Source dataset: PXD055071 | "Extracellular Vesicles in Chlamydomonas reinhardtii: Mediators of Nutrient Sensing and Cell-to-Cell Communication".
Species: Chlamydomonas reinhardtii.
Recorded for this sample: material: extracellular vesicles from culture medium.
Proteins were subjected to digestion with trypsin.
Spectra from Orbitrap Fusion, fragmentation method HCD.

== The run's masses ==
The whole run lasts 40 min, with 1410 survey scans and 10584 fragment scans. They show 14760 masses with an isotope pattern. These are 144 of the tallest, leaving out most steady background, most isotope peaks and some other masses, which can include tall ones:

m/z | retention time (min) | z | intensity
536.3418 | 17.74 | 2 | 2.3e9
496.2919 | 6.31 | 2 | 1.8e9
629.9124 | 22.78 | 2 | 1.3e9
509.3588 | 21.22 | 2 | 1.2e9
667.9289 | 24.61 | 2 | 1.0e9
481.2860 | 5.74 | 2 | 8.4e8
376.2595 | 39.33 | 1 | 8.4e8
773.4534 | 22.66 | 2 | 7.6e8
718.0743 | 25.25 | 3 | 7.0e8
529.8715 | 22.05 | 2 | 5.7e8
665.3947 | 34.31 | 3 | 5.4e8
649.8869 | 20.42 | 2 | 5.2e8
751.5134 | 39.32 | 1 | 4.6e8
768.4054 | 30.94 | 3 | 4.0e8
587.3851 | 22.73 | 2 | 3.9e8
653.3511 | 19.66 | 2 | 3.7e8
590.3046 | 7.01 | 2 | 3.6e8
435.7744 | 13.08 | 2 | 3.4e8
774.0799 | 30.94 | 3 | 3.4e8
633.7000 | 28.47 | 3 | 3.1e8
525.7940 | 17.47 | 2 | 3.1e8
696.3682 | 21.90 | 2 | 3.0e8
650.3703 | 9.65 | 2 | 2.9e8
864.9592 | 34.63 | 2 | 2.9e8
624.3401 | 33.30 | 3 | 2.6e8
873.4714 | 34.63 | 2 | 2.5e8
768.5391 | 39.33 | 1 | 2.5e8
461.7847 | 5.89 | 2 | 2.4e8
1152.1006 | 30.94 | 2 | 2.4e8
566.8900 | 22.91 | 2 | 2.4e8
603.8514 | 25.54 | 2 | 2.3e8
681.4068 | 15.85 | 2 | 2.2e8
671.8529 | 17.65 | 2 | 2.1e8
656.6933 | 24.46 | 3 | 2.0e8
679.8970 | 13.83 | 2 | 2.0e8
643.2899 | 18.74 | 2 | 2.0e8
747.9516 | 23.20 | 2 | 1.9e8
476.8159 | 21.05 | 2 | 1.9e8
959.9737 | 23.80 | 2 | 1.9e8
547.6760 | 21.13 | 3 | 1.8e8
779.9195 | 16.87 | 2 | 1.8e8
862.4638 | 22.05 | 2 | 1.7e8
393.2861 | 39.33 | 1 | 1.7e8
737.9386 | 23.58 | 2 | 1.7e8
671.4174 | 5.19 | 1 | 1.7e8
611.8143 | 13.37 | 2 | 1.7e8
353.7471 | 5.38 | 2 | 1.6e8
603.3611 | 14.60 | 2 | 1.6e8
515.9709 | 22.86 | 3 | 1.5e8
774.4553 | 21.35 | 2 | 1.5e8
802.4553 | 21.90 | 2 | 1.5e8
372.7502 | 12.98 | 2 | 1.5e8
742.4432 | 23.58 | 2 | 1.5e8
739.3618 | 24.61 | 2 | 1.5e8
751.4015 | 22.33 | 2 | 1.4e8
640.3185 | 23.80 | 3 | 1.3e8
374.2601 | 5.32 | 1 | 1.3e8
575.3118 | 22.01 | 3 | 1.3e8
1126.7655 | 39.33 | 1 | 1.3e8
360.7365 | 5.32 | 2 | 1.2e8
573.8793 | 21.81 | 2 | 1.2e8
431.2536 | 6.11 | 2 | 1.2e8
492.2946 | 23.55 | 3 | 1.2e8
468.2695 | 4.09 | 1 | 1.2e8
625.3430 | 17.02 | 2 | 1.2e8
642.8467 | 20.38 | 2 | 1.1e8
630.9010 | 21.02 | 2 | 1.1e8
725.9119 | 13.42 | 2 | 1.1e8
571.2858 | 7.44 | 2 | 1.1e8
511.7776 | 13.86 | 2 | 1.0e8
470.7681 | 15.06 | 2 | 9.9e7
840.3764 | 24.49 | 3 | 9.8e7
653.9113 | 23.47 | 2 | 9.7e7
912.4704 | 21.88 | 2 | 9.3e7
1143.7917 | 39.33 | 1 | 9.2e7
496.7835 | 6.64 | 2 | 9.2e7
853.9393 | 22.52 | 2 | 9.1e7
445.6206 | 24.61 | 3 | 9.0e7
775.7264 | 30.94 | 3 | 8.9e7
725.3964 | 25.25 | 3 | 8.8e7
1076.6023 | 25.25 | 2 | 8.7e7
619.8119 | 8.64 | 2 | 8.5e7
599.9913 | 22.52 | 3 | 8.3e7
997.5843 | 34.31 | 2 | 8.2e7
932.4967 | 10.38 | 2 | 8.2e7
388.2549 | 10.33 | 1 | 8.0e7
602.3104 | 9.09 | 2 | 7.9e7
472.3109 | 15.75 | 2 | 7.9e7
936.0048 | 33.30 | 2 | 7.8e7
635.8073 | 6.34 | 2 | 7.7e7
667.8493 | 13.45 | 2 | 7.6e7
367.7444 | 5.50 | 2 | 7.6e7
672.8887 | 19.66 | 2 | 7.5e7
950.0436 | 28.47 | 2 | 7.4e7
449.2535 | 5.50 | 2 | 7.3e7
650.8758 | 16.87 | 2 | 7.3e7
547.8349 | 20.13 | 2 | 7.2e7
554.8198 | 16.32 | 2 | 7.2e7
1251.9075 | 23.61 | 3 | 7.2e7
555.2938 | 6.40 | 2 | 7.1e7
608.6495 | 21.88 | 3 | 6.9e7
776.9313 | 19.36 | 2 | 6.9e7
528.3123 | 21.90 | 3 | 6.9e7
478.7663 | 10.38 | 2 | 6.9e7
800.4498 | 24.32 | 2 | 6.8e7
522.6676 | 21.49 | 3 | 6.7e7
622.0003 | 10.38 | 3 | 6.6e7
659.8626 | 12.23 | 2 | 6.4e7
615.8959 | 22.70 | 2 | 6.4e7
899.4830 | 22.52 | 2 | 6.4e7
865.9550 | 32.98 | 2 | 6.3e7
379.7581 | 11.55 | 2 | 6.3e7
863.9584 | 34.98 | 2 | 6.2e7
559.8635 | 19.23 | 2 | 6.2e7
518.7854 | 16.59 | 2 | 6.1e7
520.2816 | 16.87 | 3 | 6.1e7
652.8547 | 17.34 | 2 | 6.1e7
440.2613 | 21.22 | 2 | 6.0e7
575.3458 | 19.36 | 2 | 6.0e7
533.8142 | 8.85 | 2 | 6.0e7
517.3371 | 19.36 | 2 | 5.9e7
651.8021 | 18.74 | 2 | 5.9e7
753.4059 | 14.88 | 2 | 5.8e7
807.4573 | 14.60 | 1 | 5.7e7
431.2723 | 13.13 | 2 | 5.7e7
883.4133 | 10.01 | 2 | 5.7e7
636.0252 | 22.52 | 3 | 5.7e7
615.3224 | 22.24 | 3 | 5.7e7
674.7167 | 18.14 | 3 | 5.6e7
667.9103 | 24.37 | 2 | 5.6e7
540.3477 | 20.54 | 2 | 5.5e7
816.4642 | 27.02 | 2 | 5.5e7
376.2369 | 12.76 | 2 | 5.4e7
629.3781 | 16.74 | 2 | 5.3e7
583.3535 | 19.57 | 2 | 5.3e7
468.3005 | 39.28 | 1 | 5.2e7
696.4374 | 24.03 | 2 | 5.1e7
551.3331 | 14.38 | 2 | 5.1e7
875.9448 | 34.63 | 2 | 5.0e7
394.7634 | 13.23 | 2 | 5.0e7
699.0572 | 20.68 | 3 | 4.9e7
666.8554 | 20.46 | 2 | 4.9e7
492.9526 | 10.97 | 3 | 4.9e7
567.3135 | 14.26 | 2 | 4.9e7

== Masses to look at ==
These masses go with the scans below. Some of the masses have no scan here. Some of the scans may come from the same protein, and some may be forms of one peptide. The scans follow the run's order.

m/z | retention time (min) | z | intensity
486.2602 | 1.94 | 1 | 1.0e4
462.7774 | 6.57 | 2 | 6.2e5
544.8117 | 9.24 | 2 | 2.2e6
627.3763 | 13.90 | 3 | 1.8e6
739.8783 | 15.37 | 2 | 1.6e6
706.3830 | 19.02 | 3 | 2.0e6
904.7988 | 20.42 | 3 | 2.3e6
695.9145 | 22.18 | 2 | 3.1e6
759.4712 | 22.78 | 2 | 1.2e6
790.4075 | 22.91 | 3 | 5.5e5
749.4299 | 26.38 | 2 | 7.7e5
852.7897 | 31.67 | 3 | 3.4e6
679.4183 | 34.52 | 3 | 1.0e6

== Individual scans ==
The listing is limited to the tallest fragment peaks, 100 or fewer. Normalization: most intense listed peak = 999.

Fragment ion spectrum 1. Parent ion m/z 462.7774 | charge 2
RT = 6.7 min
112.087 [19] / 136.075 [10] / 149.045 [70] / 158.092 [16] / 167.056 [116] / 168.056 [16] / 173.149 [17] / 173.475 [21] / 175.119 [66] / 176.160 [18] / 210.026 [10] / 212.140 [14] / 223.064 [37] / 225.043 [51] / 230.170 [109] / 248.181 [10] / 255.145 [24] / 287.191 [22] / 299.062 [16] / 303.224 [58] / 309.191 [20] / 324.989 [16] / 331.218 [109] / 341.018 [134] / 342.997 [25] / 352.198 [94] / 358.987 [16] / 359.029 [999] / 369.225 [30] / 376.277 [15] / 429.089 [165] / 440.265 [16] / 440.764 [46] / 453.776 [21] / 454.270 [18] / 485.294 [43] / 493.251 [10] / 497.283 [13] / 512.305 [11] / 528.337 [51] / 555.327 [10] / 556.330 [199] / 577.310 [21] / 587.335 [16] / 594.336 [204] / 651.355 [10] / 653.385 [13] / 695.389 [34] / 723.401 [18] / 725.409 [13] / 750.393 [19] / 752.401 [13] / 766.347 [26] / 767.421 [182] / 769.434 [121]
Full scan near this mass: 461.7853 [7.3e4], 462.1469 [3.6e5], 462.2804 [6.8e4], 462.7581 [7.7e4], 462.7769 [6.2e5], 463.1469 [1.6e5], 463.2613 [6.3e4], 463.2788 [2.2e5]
Fragment matches: imm. R-NH3 at 112.087, y1-NH3 at 158.092, y1 at 175.119, intact tag at 230.170, y2-NH3 at 255.145, a1 at 303.224, b1 at 331.218, y3-NH3 at 352.198, y3 at 369.225, y4 at 440.265, parent-H2O^2 at 453.776, b3 at 485.294, y5 at 497.283, a4 at 528.337, b4 at 556.330, y6-NH3 at 577.310, y6 at 594.336, b5 at 653.385
Call: [+229.1629]-TPGAPPR
Posterior probability: 99%
Lower-ranked matches: n/a

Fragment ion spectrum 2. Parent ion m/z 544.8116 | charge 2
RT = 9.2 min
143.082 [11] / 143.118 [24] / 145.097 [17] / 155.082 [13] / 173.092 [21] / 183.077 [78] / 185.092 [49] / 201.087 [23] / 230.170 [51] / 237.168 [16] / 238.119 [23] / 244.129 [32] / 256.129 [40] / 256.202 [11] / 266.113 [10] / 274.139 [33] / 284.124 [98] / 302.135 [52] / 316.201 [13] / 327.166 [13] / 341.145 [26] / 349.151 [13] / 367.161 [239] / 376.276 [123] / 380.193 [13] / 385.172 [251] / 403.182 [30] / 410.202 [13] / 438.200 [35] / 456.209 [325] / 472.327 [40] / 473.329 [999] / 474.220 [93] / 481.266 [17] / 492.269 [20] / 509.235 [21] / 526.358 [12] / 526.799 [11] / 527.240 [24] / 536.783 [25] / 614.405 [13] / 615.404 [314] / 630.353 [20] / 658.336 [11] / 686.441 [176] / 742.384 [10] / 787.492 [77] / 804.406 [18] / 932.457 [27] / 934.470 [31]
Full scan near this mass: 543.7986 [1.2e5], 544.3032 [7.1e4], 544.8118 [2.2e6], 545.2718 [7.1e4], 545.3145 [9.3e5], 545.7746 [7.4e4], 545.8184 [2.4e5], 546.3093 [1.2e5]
Fragment matches: int. AA at 143.082, a2 at 173.092, b2-H2O at 183.077, b2 at 201.087, intact tag at 230.170, int. TAA at 244.129, a3 at 274.139, b3-H2O at 284.124, b3 at 302.135, y1 at 376.276, b4-H2O at 385.172, b4 at 403.182, b5-H2O at 456.209, y2 at 473.329, b5 at 474.220, y3-H2O at 526.358, y4 at 615.404, y5 at 686.441, y6 at 787.492
Call: [+42.0106]-SATTAAAPK[+229.1629]
Posterior probability: 99%
Lower-ranked matches: n/a

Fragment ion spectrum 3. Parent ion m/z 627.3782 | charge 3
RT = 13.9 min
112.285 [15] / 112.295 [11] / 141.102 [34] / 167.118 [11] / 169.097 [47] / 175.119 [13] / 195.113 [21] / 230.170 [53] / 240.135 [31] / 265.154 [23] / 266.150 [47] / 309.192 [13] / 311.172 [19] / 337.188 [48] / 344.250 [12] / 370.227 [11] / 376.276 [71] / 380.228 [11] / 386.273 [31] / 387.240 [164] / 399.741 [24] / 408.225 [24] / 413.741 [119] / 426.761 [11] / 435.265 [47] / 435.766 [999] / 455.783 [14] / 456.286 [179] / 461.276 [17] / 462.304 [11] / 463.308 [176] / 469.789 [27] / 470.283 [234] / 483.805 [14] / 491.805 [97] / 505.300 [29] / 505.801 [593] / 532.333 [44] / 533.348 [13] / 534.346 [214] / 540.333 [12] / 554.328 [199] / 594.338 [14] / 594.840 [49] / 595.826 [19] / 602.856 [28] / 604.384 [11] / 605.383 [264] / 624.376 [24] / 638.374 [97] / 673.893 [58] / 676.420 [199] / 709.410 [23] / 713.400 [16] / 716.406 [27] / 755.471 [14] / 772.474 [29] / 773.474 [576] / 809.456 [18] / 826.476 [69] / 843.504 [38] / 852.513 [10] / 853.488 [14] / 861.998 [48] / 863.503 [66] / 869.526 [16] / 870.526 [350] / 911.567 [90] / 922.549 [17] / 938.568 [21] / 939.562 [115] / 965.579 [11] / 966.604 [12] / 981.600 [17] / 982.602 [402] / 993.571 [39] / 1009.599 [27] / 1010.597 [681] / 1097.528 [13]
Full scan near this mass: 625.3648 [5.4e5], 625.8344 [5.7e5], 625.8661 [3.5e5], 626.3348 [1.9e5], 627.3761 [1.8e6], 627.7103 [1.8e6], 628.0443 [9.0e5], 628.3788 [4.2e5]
Fragment matches: int. AP-CO at 141.102, int. PP-CO at 167.118, int. AP at 169.097, int. PP at 195.113, intact tag at 230.170, int. PAA at 240.135, int. APP at 266.150, int. PAAA at 311.172, int. APPA at 337.188, b5^2 at 370.227, y1 at 376.276, b1 at 386.273, y6^2 at 387.240, int. PPAAA at 408.225, b6^2 at 413.741, y7-H2O^2 at 426.761, y7^2 at 435.766, b7-H2O^2 at 461.276, y2 at 463.308, b7^2 at 470.283, b8^2 at 505.801, y3 at 534.346, b9^2 at 554.328, b10-NH3^2 at 594.338, b10^2 at 602.856, y4 at 605.383, b11^2 at 638.374, b12^2 at 673.893, y5 at 676.420, b13^2 at 709.410, y6 at 773.474, b6 at 826.476, y7-H2O at 852.513, y7 at 870.526, a7 at 911.567, b7 at 939.562, a8 at 982.602, b8-NH3 at 993.571, b8 at 1010.597
Call: [+229.1629]-RPGQASLAPPAAASK[+229.1629]
Posterior probability: 99%
Lower-ranked matches: n/a

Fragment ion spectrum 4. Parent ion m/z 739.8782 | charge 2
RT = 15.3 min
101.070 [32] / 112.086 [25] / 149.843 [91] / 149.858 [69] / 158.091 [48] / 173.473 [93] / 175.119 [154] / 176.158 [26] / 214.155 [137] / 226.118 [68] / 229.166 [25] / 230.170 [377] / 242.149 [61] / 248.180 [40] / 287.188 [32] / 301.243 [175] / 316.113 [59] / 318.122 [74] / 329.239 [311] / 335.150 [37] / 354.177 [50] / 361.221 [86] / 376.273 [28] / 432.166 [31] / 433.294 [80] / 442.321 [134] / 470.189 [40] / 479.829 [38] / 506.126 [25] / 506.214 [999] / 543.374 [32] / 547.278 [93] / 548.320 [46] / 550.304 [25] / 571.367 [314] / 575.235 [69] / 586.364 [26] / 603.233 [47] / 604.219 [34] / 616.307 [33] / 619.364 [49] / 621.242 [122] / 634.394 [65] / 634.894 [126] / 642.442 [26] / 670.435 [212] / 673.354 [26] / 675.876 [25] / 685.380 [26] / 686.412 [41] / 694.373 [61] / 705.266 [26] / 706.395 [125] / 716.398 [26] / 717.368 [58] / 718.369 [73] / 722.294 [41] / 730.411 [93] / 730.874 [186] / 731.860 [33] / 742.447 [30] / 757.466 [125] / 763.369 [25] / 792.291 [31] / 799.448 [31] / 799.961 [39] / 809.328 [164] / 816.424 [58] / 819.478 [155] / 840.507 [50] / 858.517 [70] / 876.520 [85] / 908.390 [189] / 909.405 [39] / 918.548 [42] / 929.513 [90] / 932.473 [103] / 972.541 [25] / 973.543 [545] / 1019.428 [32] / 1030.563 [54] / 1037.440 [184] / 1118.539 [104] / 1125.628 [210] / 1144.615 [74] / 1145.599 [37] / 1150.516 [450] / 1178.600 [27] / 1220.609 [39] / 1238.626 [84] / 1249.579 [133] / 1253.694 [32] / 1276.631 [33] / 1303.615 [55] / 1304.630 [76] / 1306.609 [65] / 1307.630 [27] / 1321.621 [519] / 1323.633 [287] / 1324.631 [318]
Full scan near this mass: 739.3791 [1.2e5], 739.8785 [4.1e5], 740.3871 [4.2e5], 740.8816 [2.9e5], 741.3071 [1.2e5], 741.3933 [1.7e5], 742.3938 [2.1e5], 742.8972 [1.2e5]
Fragment matches: imm. Q at 101.070, imm. R-NH3 at 112.086, y1-NH3 at 158.091, y1 at 175.119, intact tag at 230.170, b1 at 287.188, y3 at 361.221, y5 at 547.278, b5 at 716.398, parent-H2O^2 at 730.874, y7 at 763.369, b7 at 932.473, b9 at 1118.539, b11 at 1304.630
Call: [+229.1629]-GMQGLTDADVSR
Posterior probability: 90%
Lower-ranked matches: n/a

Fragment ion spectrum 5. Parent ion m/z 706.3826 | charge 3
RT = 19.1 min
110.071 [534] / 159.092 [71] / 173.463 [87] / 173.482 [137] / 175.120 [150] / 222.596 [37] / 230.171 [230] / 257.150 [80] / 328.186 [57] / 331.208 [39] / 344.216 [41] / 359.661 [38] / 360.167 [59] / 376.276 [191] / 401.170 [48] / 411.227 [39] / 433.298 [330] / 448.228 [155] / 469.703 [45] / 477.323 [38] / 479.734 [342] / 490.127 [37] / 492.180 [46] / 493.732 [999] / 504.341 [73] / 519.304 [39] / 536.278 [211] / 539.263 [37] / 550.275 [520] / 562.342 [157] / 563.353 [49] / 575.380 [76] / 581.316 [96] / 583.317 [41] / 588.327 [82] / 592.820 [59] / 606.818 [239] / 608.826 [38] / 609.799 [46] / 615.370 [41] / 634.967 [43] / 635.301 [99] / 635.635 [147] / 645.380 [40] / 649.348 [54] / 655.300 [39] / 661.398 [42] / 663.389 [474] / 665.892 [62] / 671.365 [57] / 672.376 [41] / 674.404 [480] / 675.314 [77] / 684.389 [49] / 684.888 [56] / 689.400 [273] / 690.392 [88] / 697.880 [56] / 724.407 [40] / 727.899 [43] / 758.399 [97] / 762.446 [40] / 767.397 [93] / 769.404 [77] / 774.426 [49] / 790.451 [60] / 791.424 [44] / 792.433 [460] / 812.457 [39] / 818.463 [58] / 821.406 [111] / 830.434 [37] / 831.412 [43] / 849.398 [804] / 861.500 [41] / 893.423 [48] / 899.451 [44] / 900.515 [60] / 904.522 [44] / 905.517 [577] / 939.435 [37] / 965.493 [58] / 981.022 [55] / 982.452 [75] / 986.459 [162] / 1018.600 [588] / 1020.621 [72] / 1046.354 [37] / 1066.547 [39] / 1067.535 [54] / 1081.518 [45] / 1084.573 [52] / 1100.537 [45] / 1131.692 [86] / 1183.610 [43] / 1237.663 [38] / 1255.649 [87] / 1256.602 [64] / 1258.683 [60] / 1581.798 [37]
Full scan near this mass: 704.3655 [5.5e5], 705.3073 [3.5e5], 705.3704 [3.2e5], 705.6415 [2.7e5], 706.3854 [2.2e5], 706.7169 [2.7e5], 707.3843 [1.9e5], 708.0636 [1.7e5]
Fragment matches: imm. H at 110.071, intact tag at 230.171, y1 at 376.276, y2 at 433.298, int. HIII at 477.323, b7^2 at 493.732, b8^2 at 550.275, y3 at 562.342, b4 at 588.327, b9^2 at 606.818, y4-H2O at 645.380, y4 at 663.389, b5-H2O at 671.365, b12-H2O^2 at 769.404, y5-H2O at 774.426, y5 at 792.433, a6 at 821.406, b6 at 849.398, y6 at 905.517, b7 at 986.459, y7 at 1018.600, y8 at 1131.692
Call: [+229.1629]-ATGETC[+57.0215]HIIIETEGK[+229.1629]
Posterior probability: 99%
Lower-ranked matches: n/a

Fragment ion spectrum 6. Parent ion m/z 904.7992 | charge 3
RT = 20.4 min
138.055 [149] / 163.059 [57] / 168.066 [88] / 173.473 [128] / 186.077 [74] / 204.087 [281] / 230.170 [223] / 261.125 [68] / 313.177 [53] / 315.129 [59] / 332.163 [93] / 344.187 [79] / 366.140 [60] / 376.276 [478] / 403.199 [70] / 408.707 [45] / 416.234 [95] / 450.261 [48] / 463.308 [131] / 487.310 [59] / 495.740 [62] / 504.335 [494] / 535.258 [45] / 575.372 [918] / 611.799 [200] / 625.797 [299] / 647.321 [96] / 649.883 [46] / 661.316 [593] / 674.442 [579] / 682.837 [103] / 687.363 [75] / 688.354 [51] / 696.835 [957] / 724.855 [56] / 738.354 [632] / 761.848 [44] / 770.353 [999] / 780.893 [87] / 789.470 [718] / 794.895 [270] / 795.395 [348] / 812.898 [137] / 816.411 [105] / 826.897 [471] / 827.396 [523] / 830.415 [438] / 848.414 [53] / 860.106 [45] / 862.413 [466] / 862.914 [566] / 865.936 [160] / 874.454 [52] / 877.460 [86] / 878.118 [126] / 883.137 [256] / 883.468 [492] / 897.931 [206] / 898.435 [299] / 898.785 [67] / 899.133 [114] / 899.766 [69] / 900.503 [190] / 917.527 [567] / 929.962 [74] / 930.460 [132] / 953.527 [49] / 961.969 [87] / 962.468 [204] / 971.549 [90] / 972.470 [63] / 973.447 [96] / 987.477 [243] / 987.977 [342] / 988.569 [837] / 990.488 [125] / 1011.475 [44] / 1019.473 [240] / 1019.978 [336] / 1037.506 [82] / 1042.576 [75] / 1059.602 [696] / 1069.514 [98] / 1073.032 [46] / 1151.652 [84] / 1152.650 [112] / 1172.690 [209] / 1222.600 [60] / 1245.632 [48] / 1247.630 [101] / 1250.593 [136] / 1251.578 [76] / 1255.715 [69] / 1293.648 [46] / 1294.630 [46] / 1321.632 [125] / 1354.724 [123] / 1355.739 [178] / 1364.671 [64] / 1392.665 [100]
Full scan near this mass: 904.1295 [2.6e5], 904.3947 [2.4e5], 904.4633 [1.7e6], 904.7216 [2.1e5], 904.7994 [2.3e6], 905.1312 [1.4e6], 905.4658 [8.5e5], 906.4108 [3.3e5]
Fragment matches: intact tag at 230.170, int. PY at 261.125, int. AQD at 315.129, int. PYA at 332.163, b4^2 at 344.187, y1 at 376.276, int. PYAA at 403.199, b5^2 at 408.707, b2 at 416.234, y6-H2O^2 at 450.261, y2-NH3 at 487.310, b7^2 at 495.740, y2 at 504.335, b8-H2O^2 at 535.258, y3 at 575.372, b9^2 at 625.797, b10^2 at 661.316, y4 at 674.442, b4 at 687.363, b11^2 at 696.835, b12-NH3^2 at 761.848, b12^2 at 770.353, y5 at 789.470, b5 at 816.411, b13^2 at 826.897, b13^2 isotope at 827.396, b14^2 at 862.413, b14^2 isotope at 862.914, parent-CH4SO^3 at 883.137, parent-CH4SO^3 isotope at 883.468, b15^2 at 897.931, b15^2 isotope at 898.435, parent-NH3^3 at 898.785, y6-NH3 at 900.503, y6 at 917.527, b16^2 at 961.969, b16^2 isotope at 962.468, y7-NH3 at 971.549, b7-H2O at 972.470, b7-NH3 at 973.447, y7 at 988.569, b17^2 at 1019.473, b17^2 isotope at 1019.978, y8-NH3 at 1042.576, y8 at 1059.602, b8-H2O at 1069.514, y9 at 1172.690, a9 at 1222.600, b9 at 1250.593, b10 at 1321.632, a11 at 1364.671, b11 at 1392.665
Call: [+229.1629]-ADRDESSPYAAM[+15.9949]LAAQDVAQK[+229.1629] selected as M+1
Posterior probability: 99%
Lower-ranked matches: n/a

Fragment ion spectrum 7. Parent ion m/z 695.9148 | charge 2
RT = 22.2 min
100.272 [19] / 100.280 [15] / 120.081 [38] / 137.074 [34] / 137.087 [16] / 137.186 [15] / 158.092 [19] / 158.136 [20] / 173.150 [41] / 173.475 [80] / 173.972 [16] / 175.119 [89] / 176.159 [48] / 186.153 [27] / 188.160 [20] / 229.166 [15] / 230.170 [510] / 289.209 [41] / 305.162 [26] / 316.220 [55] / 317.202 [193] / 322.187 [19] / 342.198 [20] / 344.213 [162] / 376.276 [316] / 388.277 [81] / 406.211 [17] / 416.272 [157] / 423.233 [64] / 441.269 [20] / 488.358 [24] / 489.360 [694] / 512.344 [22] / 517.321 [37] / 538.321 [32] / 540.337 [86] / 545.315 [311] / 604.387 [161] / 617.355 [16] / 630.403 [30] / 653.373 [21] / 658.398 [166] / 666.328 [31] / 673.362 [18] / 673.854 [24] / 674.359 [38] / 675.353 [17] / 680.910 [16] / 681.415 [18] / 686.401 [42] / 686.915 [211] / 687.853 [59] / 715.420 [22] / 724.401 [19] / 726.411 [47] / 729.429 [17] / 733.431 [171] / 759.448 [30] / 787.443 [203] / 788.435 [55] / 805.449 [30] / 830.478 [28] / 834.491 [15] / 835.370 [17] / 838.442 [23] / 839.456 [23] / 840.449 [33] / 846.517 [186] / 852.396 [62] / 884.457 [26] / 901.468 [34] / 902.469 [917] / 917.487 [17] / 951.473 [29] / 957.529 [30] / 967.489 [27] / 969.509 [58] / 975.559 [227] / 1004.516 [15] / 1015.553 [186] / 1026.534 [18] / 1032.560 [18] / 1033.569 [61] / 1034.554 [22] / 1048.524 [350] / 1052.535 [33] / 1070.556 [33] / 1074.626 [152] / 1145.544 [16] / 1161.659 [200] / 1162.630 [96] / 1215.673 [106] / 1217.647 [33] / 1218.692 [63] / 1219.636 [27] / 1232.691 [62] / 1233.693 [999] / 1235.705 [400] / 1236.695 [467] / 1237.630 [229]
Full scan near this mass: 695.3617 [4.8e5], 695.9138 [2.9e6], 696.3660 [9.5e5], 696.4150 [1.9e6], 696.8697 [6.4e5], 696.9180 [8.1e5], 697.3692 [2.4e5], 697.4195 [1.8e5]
Fragment matches: intact tag at 230.170, a1 at 289.209, b1 at 317.202, y1 at 376.276, a2 at 388.277, b2 at 416.272, y2 at 489.360, a3 at 517.321, b3 at 545.315, y3 at 604.387, a4 at 630.403, b4 at 658.398, parent-H2O^2 at 686.915, y4-H2O at 715.420, y4 at 733.431, a5 at 759.448, b5 at 787.443, y5 at 846.517, b6-H2O at 884.457, b6 at 902.469, y6 at 975.559, b7 at 1015.553, y7 at 1074.626
Call: [+229.1629]-SVELEDIK[+229.1629]
Posterior probability: 99%
Lower-ranked matches: n/a
Probable co-eluting peptide: [+229.1629]-NPVWNETFR, charge 2, m/z 696.37; its peaks: y1 at 175.119, y2 at 322.187, y3 at 423.233, b2 at 441.269, b3 at 540.337, b4 at 726.411, y6 at 852.396, y7 at 951.473, y8 at 1048.524, b7 at 1070.556

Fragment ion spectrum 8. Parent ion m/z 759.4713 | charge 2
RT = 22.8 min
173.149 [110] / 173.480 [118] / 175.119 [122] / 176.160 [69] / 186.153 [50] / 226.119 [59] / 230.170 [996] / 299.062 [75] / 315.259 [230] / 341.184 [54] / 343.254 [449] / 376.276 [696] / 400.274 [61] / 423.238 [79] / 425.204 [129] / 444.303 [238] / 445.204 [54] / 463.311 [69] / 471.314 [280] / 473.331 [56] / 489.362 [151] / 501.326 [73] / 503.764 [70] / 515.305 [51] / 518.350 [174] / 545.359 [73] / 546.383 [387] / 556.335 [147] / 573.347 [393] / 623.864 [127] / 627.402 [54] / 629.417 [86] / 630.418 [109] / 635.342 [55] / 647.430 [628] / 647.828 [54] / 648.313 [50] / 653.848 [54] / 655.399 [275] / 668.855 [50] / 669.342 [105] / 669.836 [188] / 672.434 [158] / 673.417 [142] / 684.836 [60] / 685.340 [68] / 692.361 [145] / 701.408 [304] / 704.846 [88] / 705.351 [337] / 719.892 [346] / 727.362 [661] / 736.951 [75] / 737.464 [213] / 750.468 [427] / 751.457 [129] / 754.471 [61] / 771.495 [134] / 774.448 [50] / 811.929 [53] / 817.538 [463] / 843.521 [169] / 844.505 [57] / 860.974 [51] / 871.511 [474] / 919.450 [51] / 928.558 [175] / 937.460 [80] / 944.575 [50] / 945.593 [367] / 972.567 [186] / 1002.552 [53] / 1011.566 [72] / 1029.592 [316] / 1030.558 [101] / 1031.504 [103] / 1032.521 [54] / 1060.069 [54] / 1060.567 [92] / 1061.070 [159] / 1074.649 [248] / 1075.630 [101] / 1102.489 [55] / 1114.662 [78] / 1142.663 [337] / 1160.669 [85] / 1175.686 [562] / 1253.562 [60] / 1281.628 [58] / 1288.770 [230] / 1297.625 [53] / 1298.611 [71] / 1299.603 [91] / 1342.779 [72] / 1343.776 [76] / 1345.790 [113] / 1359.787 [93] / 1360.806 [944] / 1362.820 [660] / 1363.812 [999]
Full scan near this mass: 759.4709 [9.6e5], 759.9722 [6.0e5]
Fragment matches: intact tag at 230.170, a1 at 315.259, b1 at 343.254, y1 at 376.276, b2 at 444.303, y2 at 489.362, y3 at 546.383, b3 at 573.347, y4-H2O at 629.417, y4 at 647.430, b4 at 701.408, parent-H2O^2 at 750.468, y6 at 817.538, a6 at 843.521, b6 at 871.511, y7-NH3 at 928.558, y7 at 945.593, b7 at 972.567, b8-H2O at 1011.566, b8 at 1029.592, y8 at 1074.649, b9 at 1142.663, y9 at 1175.686
Call: [+229.1629]-LTEQGITGIK[+229.1629]
Posterior probability: 99%
Lower-ranked matches: n/a

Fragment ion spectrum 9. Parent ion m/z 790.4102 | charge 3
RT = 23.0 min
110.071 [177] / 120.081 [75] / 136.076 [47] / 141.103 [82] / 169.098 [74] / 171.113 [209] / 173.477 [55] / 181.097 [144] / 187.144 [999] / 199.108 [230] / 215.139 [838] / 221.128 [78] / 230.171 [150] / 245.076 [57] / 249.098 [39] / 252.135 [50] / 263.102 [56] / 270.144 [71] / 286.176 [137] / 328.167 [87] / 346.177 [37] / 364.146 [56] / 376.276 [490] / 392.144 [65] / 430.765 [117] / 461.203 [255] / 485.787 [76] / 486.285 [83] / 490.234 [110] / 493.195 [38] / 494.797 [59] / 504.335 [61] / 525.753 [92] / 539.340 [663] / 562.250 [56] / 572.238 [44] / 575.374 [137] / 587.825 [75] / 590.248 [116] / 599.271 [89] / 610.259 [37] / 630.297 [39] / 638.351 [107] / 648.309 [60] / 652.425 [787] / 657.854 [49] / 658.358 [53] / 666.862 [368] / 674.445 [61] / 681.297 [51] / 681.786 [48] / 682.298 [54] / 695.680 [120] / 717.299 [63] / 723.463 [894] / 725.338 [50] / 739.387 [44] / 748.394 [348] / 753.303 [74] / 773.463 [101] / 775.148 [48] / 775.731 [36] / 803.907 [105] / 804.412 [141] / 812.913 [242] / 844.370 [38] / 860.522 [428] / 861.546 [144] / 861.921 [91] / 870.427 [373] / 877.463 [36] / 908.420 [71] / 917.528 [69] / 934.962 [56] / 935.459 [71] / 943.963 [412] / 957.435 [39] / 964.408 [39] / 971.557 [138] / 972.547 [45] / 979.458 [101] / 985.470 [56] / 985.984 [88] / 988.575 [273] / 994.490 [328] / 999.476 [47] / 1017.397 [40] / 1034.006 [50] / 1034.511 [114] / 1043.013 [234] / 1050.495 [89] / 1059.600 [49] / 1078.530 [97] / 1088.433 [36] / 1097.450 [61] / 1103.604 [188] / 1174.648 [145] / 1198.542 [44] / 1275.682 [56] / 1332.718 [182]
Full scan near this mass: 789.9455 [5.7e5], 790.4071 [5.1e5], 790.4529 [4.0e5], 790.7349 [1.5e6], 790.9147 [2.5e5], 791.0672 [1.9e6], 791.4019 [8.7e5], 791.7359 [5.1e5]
Fragment matches: imm. Y at 136.076, intact tag at 230.171, y1 at 376.276, y2 at 504.335, y3 at 575.374, b4-H2O at 630.297, b4 at 648.309, y4 at 674.445, b6 at 908.420, y6 at 917.528, b7 at 979.458, b8 at 1050.495, y8 at 1059.600
Call: [+229.1629]-DESSPYAAM[+15.9949]LAAQDVAQK[+229.1629]
Posterior probability: 90%
Lower-ranked matches: n/a

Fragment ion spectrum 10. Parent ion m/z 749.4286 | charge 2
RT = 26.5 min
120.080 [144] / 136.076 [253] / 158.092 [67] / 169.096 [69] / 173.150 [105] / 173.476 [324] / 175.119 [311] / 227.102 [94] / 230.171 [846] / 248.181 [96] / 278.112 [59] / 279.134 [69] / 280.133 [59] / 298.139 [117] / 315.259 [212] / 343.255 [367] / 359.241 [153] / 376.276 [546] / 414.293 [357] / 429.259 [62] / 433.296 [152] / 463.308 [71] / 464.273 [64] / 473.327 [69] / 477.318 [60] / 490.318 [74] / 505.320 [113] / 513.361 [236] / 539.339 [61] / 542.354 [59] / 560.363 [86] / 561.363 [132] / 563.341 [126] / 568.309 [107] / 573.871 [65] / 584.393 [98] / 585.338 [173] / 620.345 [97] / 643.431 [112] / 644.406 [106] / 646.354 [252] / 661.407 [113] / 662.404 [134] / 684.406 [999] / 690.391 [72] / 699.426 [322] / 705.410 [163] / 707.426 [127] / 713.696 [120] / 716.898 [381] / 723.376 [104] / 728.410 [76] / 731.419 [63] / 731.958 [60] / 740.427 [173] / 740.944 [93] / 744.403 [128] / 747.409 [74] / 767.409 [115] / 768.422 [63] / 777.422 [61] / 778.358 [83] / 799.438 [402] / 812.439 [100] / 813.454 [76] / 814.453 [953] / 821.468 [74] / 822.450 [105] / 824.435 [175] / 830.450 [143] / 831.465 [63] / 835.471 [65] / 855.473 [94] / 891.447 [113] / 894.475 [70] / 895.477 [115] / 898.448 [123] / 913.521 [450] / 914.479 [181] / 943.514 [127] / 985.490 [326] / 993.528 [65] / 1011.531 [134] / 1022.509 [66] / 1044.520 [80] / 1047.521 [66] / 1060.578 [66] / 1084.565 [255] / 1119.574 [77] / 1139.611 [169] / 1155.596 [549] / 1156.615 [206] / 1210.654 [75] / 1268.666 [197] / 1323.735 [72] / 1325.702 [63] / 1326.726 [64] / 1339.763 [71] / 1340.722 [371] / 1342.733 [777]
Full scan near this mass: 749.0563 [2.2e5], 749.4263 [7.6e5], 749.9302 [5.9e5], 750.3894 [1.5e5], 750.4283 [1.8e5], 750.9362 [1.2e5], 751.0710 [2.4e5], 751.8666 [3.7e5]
Fragment matches: y1-NH3 at 158.092, y1 at 175.119, intact tag at 230.171, int. PEA at 298.139, a1 at 315.259, b1 at 343.255, y3 at 359.241, b2 at 414.293, b3 at 513.361, y5-NH3 at 568.309, b4 at 584.393, y5 at 585.338, y6 at 684.406, b5 at 699.426, parent-H2O^2 at 740.427, y7 at 799.438, b6 at 814.453, b7 at 913.521, y9 at 985.490, y10 at 1084.565, b9 at 1139.611, y11 at 1155.596, b10 at 1210.654, b11 at 1323.735
Call: [+229.1629]-LAVADDVPEALR
Posterior probability: 99%
Lower-ranked matches: n/a

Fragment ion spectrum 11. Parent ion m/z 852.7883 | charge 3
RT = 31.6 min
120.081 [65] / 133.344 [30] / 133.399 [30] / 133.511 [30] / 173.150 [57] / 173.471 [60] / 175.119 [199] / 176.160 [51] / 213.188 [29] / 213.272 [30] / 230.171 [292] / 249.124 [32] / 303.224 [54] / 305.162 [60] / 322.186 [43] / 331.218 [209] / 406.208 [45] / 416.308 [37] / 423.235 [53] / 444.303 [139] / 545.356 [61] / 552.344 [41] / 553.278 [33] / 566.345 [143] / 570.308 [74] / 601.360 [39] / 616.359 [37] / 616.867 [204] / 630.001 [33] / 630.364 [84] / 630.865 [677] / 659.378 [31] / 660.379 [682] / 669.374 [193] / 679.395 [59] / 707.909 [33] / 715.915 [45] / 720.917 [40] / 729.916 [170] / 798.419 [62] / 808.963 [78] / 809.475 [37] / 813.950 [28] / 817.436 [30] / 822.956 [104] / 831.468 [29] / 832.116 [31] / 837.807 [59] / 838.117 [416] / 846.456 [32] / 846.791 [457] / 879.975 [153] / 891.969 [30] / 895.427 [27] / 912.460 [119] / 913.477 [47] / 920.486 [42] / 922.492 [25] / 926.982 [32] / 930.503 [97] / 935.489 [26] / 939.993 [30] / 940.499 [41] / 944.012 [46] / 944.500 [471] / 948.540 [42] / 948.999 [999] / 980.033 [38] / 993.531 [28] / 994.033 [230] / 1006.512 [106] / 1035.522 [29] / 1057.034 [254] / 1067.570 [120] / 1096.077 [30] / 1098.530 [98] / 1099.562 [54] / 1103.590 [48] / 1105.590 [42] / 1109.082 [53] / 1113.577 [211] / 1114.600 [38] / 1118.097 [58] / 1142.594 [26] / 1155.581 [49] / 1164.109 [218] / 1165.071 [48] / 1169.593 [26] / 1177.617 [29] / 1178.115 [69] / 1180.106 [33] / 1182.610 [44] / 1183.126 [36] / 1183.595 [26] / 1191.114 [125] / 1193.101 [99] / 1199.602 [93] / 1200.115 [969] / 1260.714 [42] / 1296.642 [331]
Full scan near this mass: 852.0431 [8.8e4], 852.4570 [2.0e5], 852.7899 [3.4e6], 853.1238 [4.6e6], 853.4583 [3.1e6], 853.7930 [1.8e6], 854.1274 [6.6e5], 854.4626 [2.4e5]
Fragment matches: imm. F at 120.081, y1 at 175.119, intact tag at 230.171, int. FT at 249.124, a1 at 303.224, y2-NH3 at 305.162, y2 at 322.186, b1 at 331.218, y3-NH3 at 406.208, a2 at 416.308, y3 at 423.235, b2 at 444.303, b3 at 545.356, y4-NH3 at 553.278, b7^2 at 566.345, y4 at 570.308, b8^2 at 630.865, b4 at 660.379, y5 at 669.374, b9^2 at 679.395, b10-H2O^2 at 720.917, b10^2 at 729.916, y6 at 798.419, b11-H2O^2 at 813.950, b11^2 at 822.956, parent-H2O^3 at 846.791, b12^2 at 879.975, y12^2 at 891.969, y7-NH3 at 895.427, y7 at 912.460, y13^2 at 920.486, b13-H2O^2 at 935.489, y14-H2O^2 at 939.993, y14-H2O^2 isotope at 940.499, b13^2 at 944.500, y14^2 at 948.999, b14^2 at 994.033, y15^2 at 1006.512, y16^2 at 1057.034, b15^2 at 1067.570, y8 at 1098.530, b16-H2O^2 at 1109.082, y17^2 at 1113.577, b16^2 at 1118.097, b17-H2O^2 at 1182.610, b17-NH3^2 at 1183.126, y9 at 1199.602, b8 at 1260.714, y10 at 1296.642
Call: [+229.1629]-TITDGGK[+229.1629]EPTWNEVFTFR
Posterior probability: 99%
Lower-ranked matches: n/a

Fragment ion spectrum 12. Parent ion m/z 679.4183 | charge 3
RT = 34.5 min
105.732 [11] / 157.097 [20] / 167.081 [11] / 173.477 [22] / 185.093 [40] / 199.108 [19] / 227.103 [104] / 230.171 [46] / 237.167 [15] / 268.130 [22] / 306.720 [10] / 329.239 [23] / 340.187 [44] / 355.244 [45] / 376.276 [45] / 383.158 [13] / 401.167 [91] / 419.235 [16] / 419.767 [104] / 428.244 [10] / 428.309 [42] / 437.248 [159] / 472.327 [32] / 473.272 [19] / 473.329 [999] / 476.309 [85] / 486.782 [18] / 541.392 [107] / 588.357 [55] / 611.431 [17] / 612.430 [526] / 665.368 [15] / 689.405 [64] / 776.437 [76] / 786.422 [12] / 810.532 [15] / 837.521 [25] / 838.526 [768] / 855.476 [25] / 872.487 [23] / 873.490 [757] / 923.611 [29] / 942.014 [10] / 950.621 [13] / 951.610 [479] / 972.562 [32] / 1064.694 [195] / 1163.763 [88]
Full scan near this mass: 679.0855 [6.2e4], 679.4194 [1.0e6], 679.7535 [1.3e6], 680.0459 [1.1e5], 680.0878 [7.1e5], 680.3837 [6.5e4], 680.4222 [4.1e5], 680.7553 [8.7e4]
Fragment matches: int. PS-CO at 157.097, int. PS-H2O at 167.081, int. PS at 185.093, int. PE-CO at 199.108, int. PE at 227.103, intact tag at 230.171, y2^2 at 237.167, b1 at 329.239, int. PEL at 340.187, y1 at 376.276, int. PSTD at 401.167, y6-H2O^2 at 428.244, b2 at 428.309, y6^2 at 437.248, y2 at 473.329, y7^2 at 486.782, b3 at 541.392, y3 at 588.357, b4 at 612.430, y4 at 689.405, y5 at 776.437, a6 at 810.532, b6 at 838.526, y6-H2O at 855.476, y6 at 873.490, a7 at 923.611, b7 at 951.610, y7 at 972.562, b8 at 1064.694, b9 at 1163.763
Call: [+229.1629]-VVLAPELLVPSTDPK[+229.1629]
Posterior probability: 99%
Lower-ranked matches: n/a

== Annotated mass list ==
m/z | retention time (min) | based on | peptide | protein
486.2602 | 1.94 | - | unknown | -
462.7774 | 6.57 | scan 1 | [+229.1629]-TPGAPPR | EF-hand domain-containing protein (A0A2K3DYQ5)
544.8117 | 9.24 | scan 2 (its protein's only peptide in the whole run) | [+42.0106]-SATTAAAPK[+229.1629] | Uncharacterized protein (A0A2K3E2J5) (rests on one peptide)
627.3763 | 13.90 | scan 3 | [+229.1629]-RPGQASLAPPAAASK[+229.1629] | Laccase (A0A2K3E6T3)
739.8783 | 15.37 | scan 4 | [+229.1629]-GMQGLTDADVSR | Uncharacterized protein (A8IPQ9)
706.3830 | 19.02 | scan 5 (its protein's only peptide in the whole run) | [+229.1629]-ATGETC[+57.0215]HIIIETEGK[+229.1629] | PETH (rests on one peptide)
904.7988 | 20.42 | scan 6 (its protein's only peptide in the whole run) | [+229.1629]-ADRDESSPYAAM[+15.9949]LAAQDVAQK[+229.1629] selected as M+1 | RPS14 (rests on one peptide)
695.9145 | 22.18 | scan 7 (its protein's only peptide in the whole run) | [+229.1629]-SVELEDIK[+229.1629] | Uncharacterized protein (A8HXA2) (rests on one peptide)
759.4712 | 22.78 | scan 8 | [+229.1629]-LTEQGITGIK[+229.1629] | EF-hand domain-containing protein (A0A2K3DYQ5)
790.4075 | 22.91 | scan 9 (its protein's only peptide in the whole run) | [+229.1629]-DESSPYAAM[+15.9949]LAAQDVAQK[+229.1629] | RPS14 (rests on one peptide)
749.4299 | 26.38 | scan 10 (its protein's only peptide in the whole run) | [+229.1629]-LAVADDVPEALR | DIC5 (rests on one peptide)
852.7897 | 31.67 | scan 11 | [+229.1629]-TITDGGK[+229.1629]EPTWNEVFTFR | Uncharacterized protein (A8IPQ9)
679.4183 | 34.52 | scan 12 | [+229.1629]-VVLAPELLVPSTDPK[+229.1629] | Laccase (A0A2K3E6T3)

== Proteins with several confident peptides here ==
- Scans 1 and 8: 2 peptides of EF-hand domain-containing protein (CHLRE_03g197500v5, A0A2K3DYQ5). These scans cover residues 376-385 and 410-416 of its 456 residues.
- Scans 3 and 12: 2 peptides of Laccase (CHLRE_01g031500v5, A0A2K3E6T3). These scans cover residues 425-439 and 445-459 of its 719 residues.
- Scans 4 and 11: 2 peptides of Uncharacterized protein (CHLRE_17g705000v5, A8IPQ9). These scans cover residues 50-67 and 505-516 of its 613 residues.
- Scans 6 and 9: 2 peptides of Small ribosomal subunit protein uS11 (RPS14, P46295). These scans cover residues 66-86 of its 153 residues.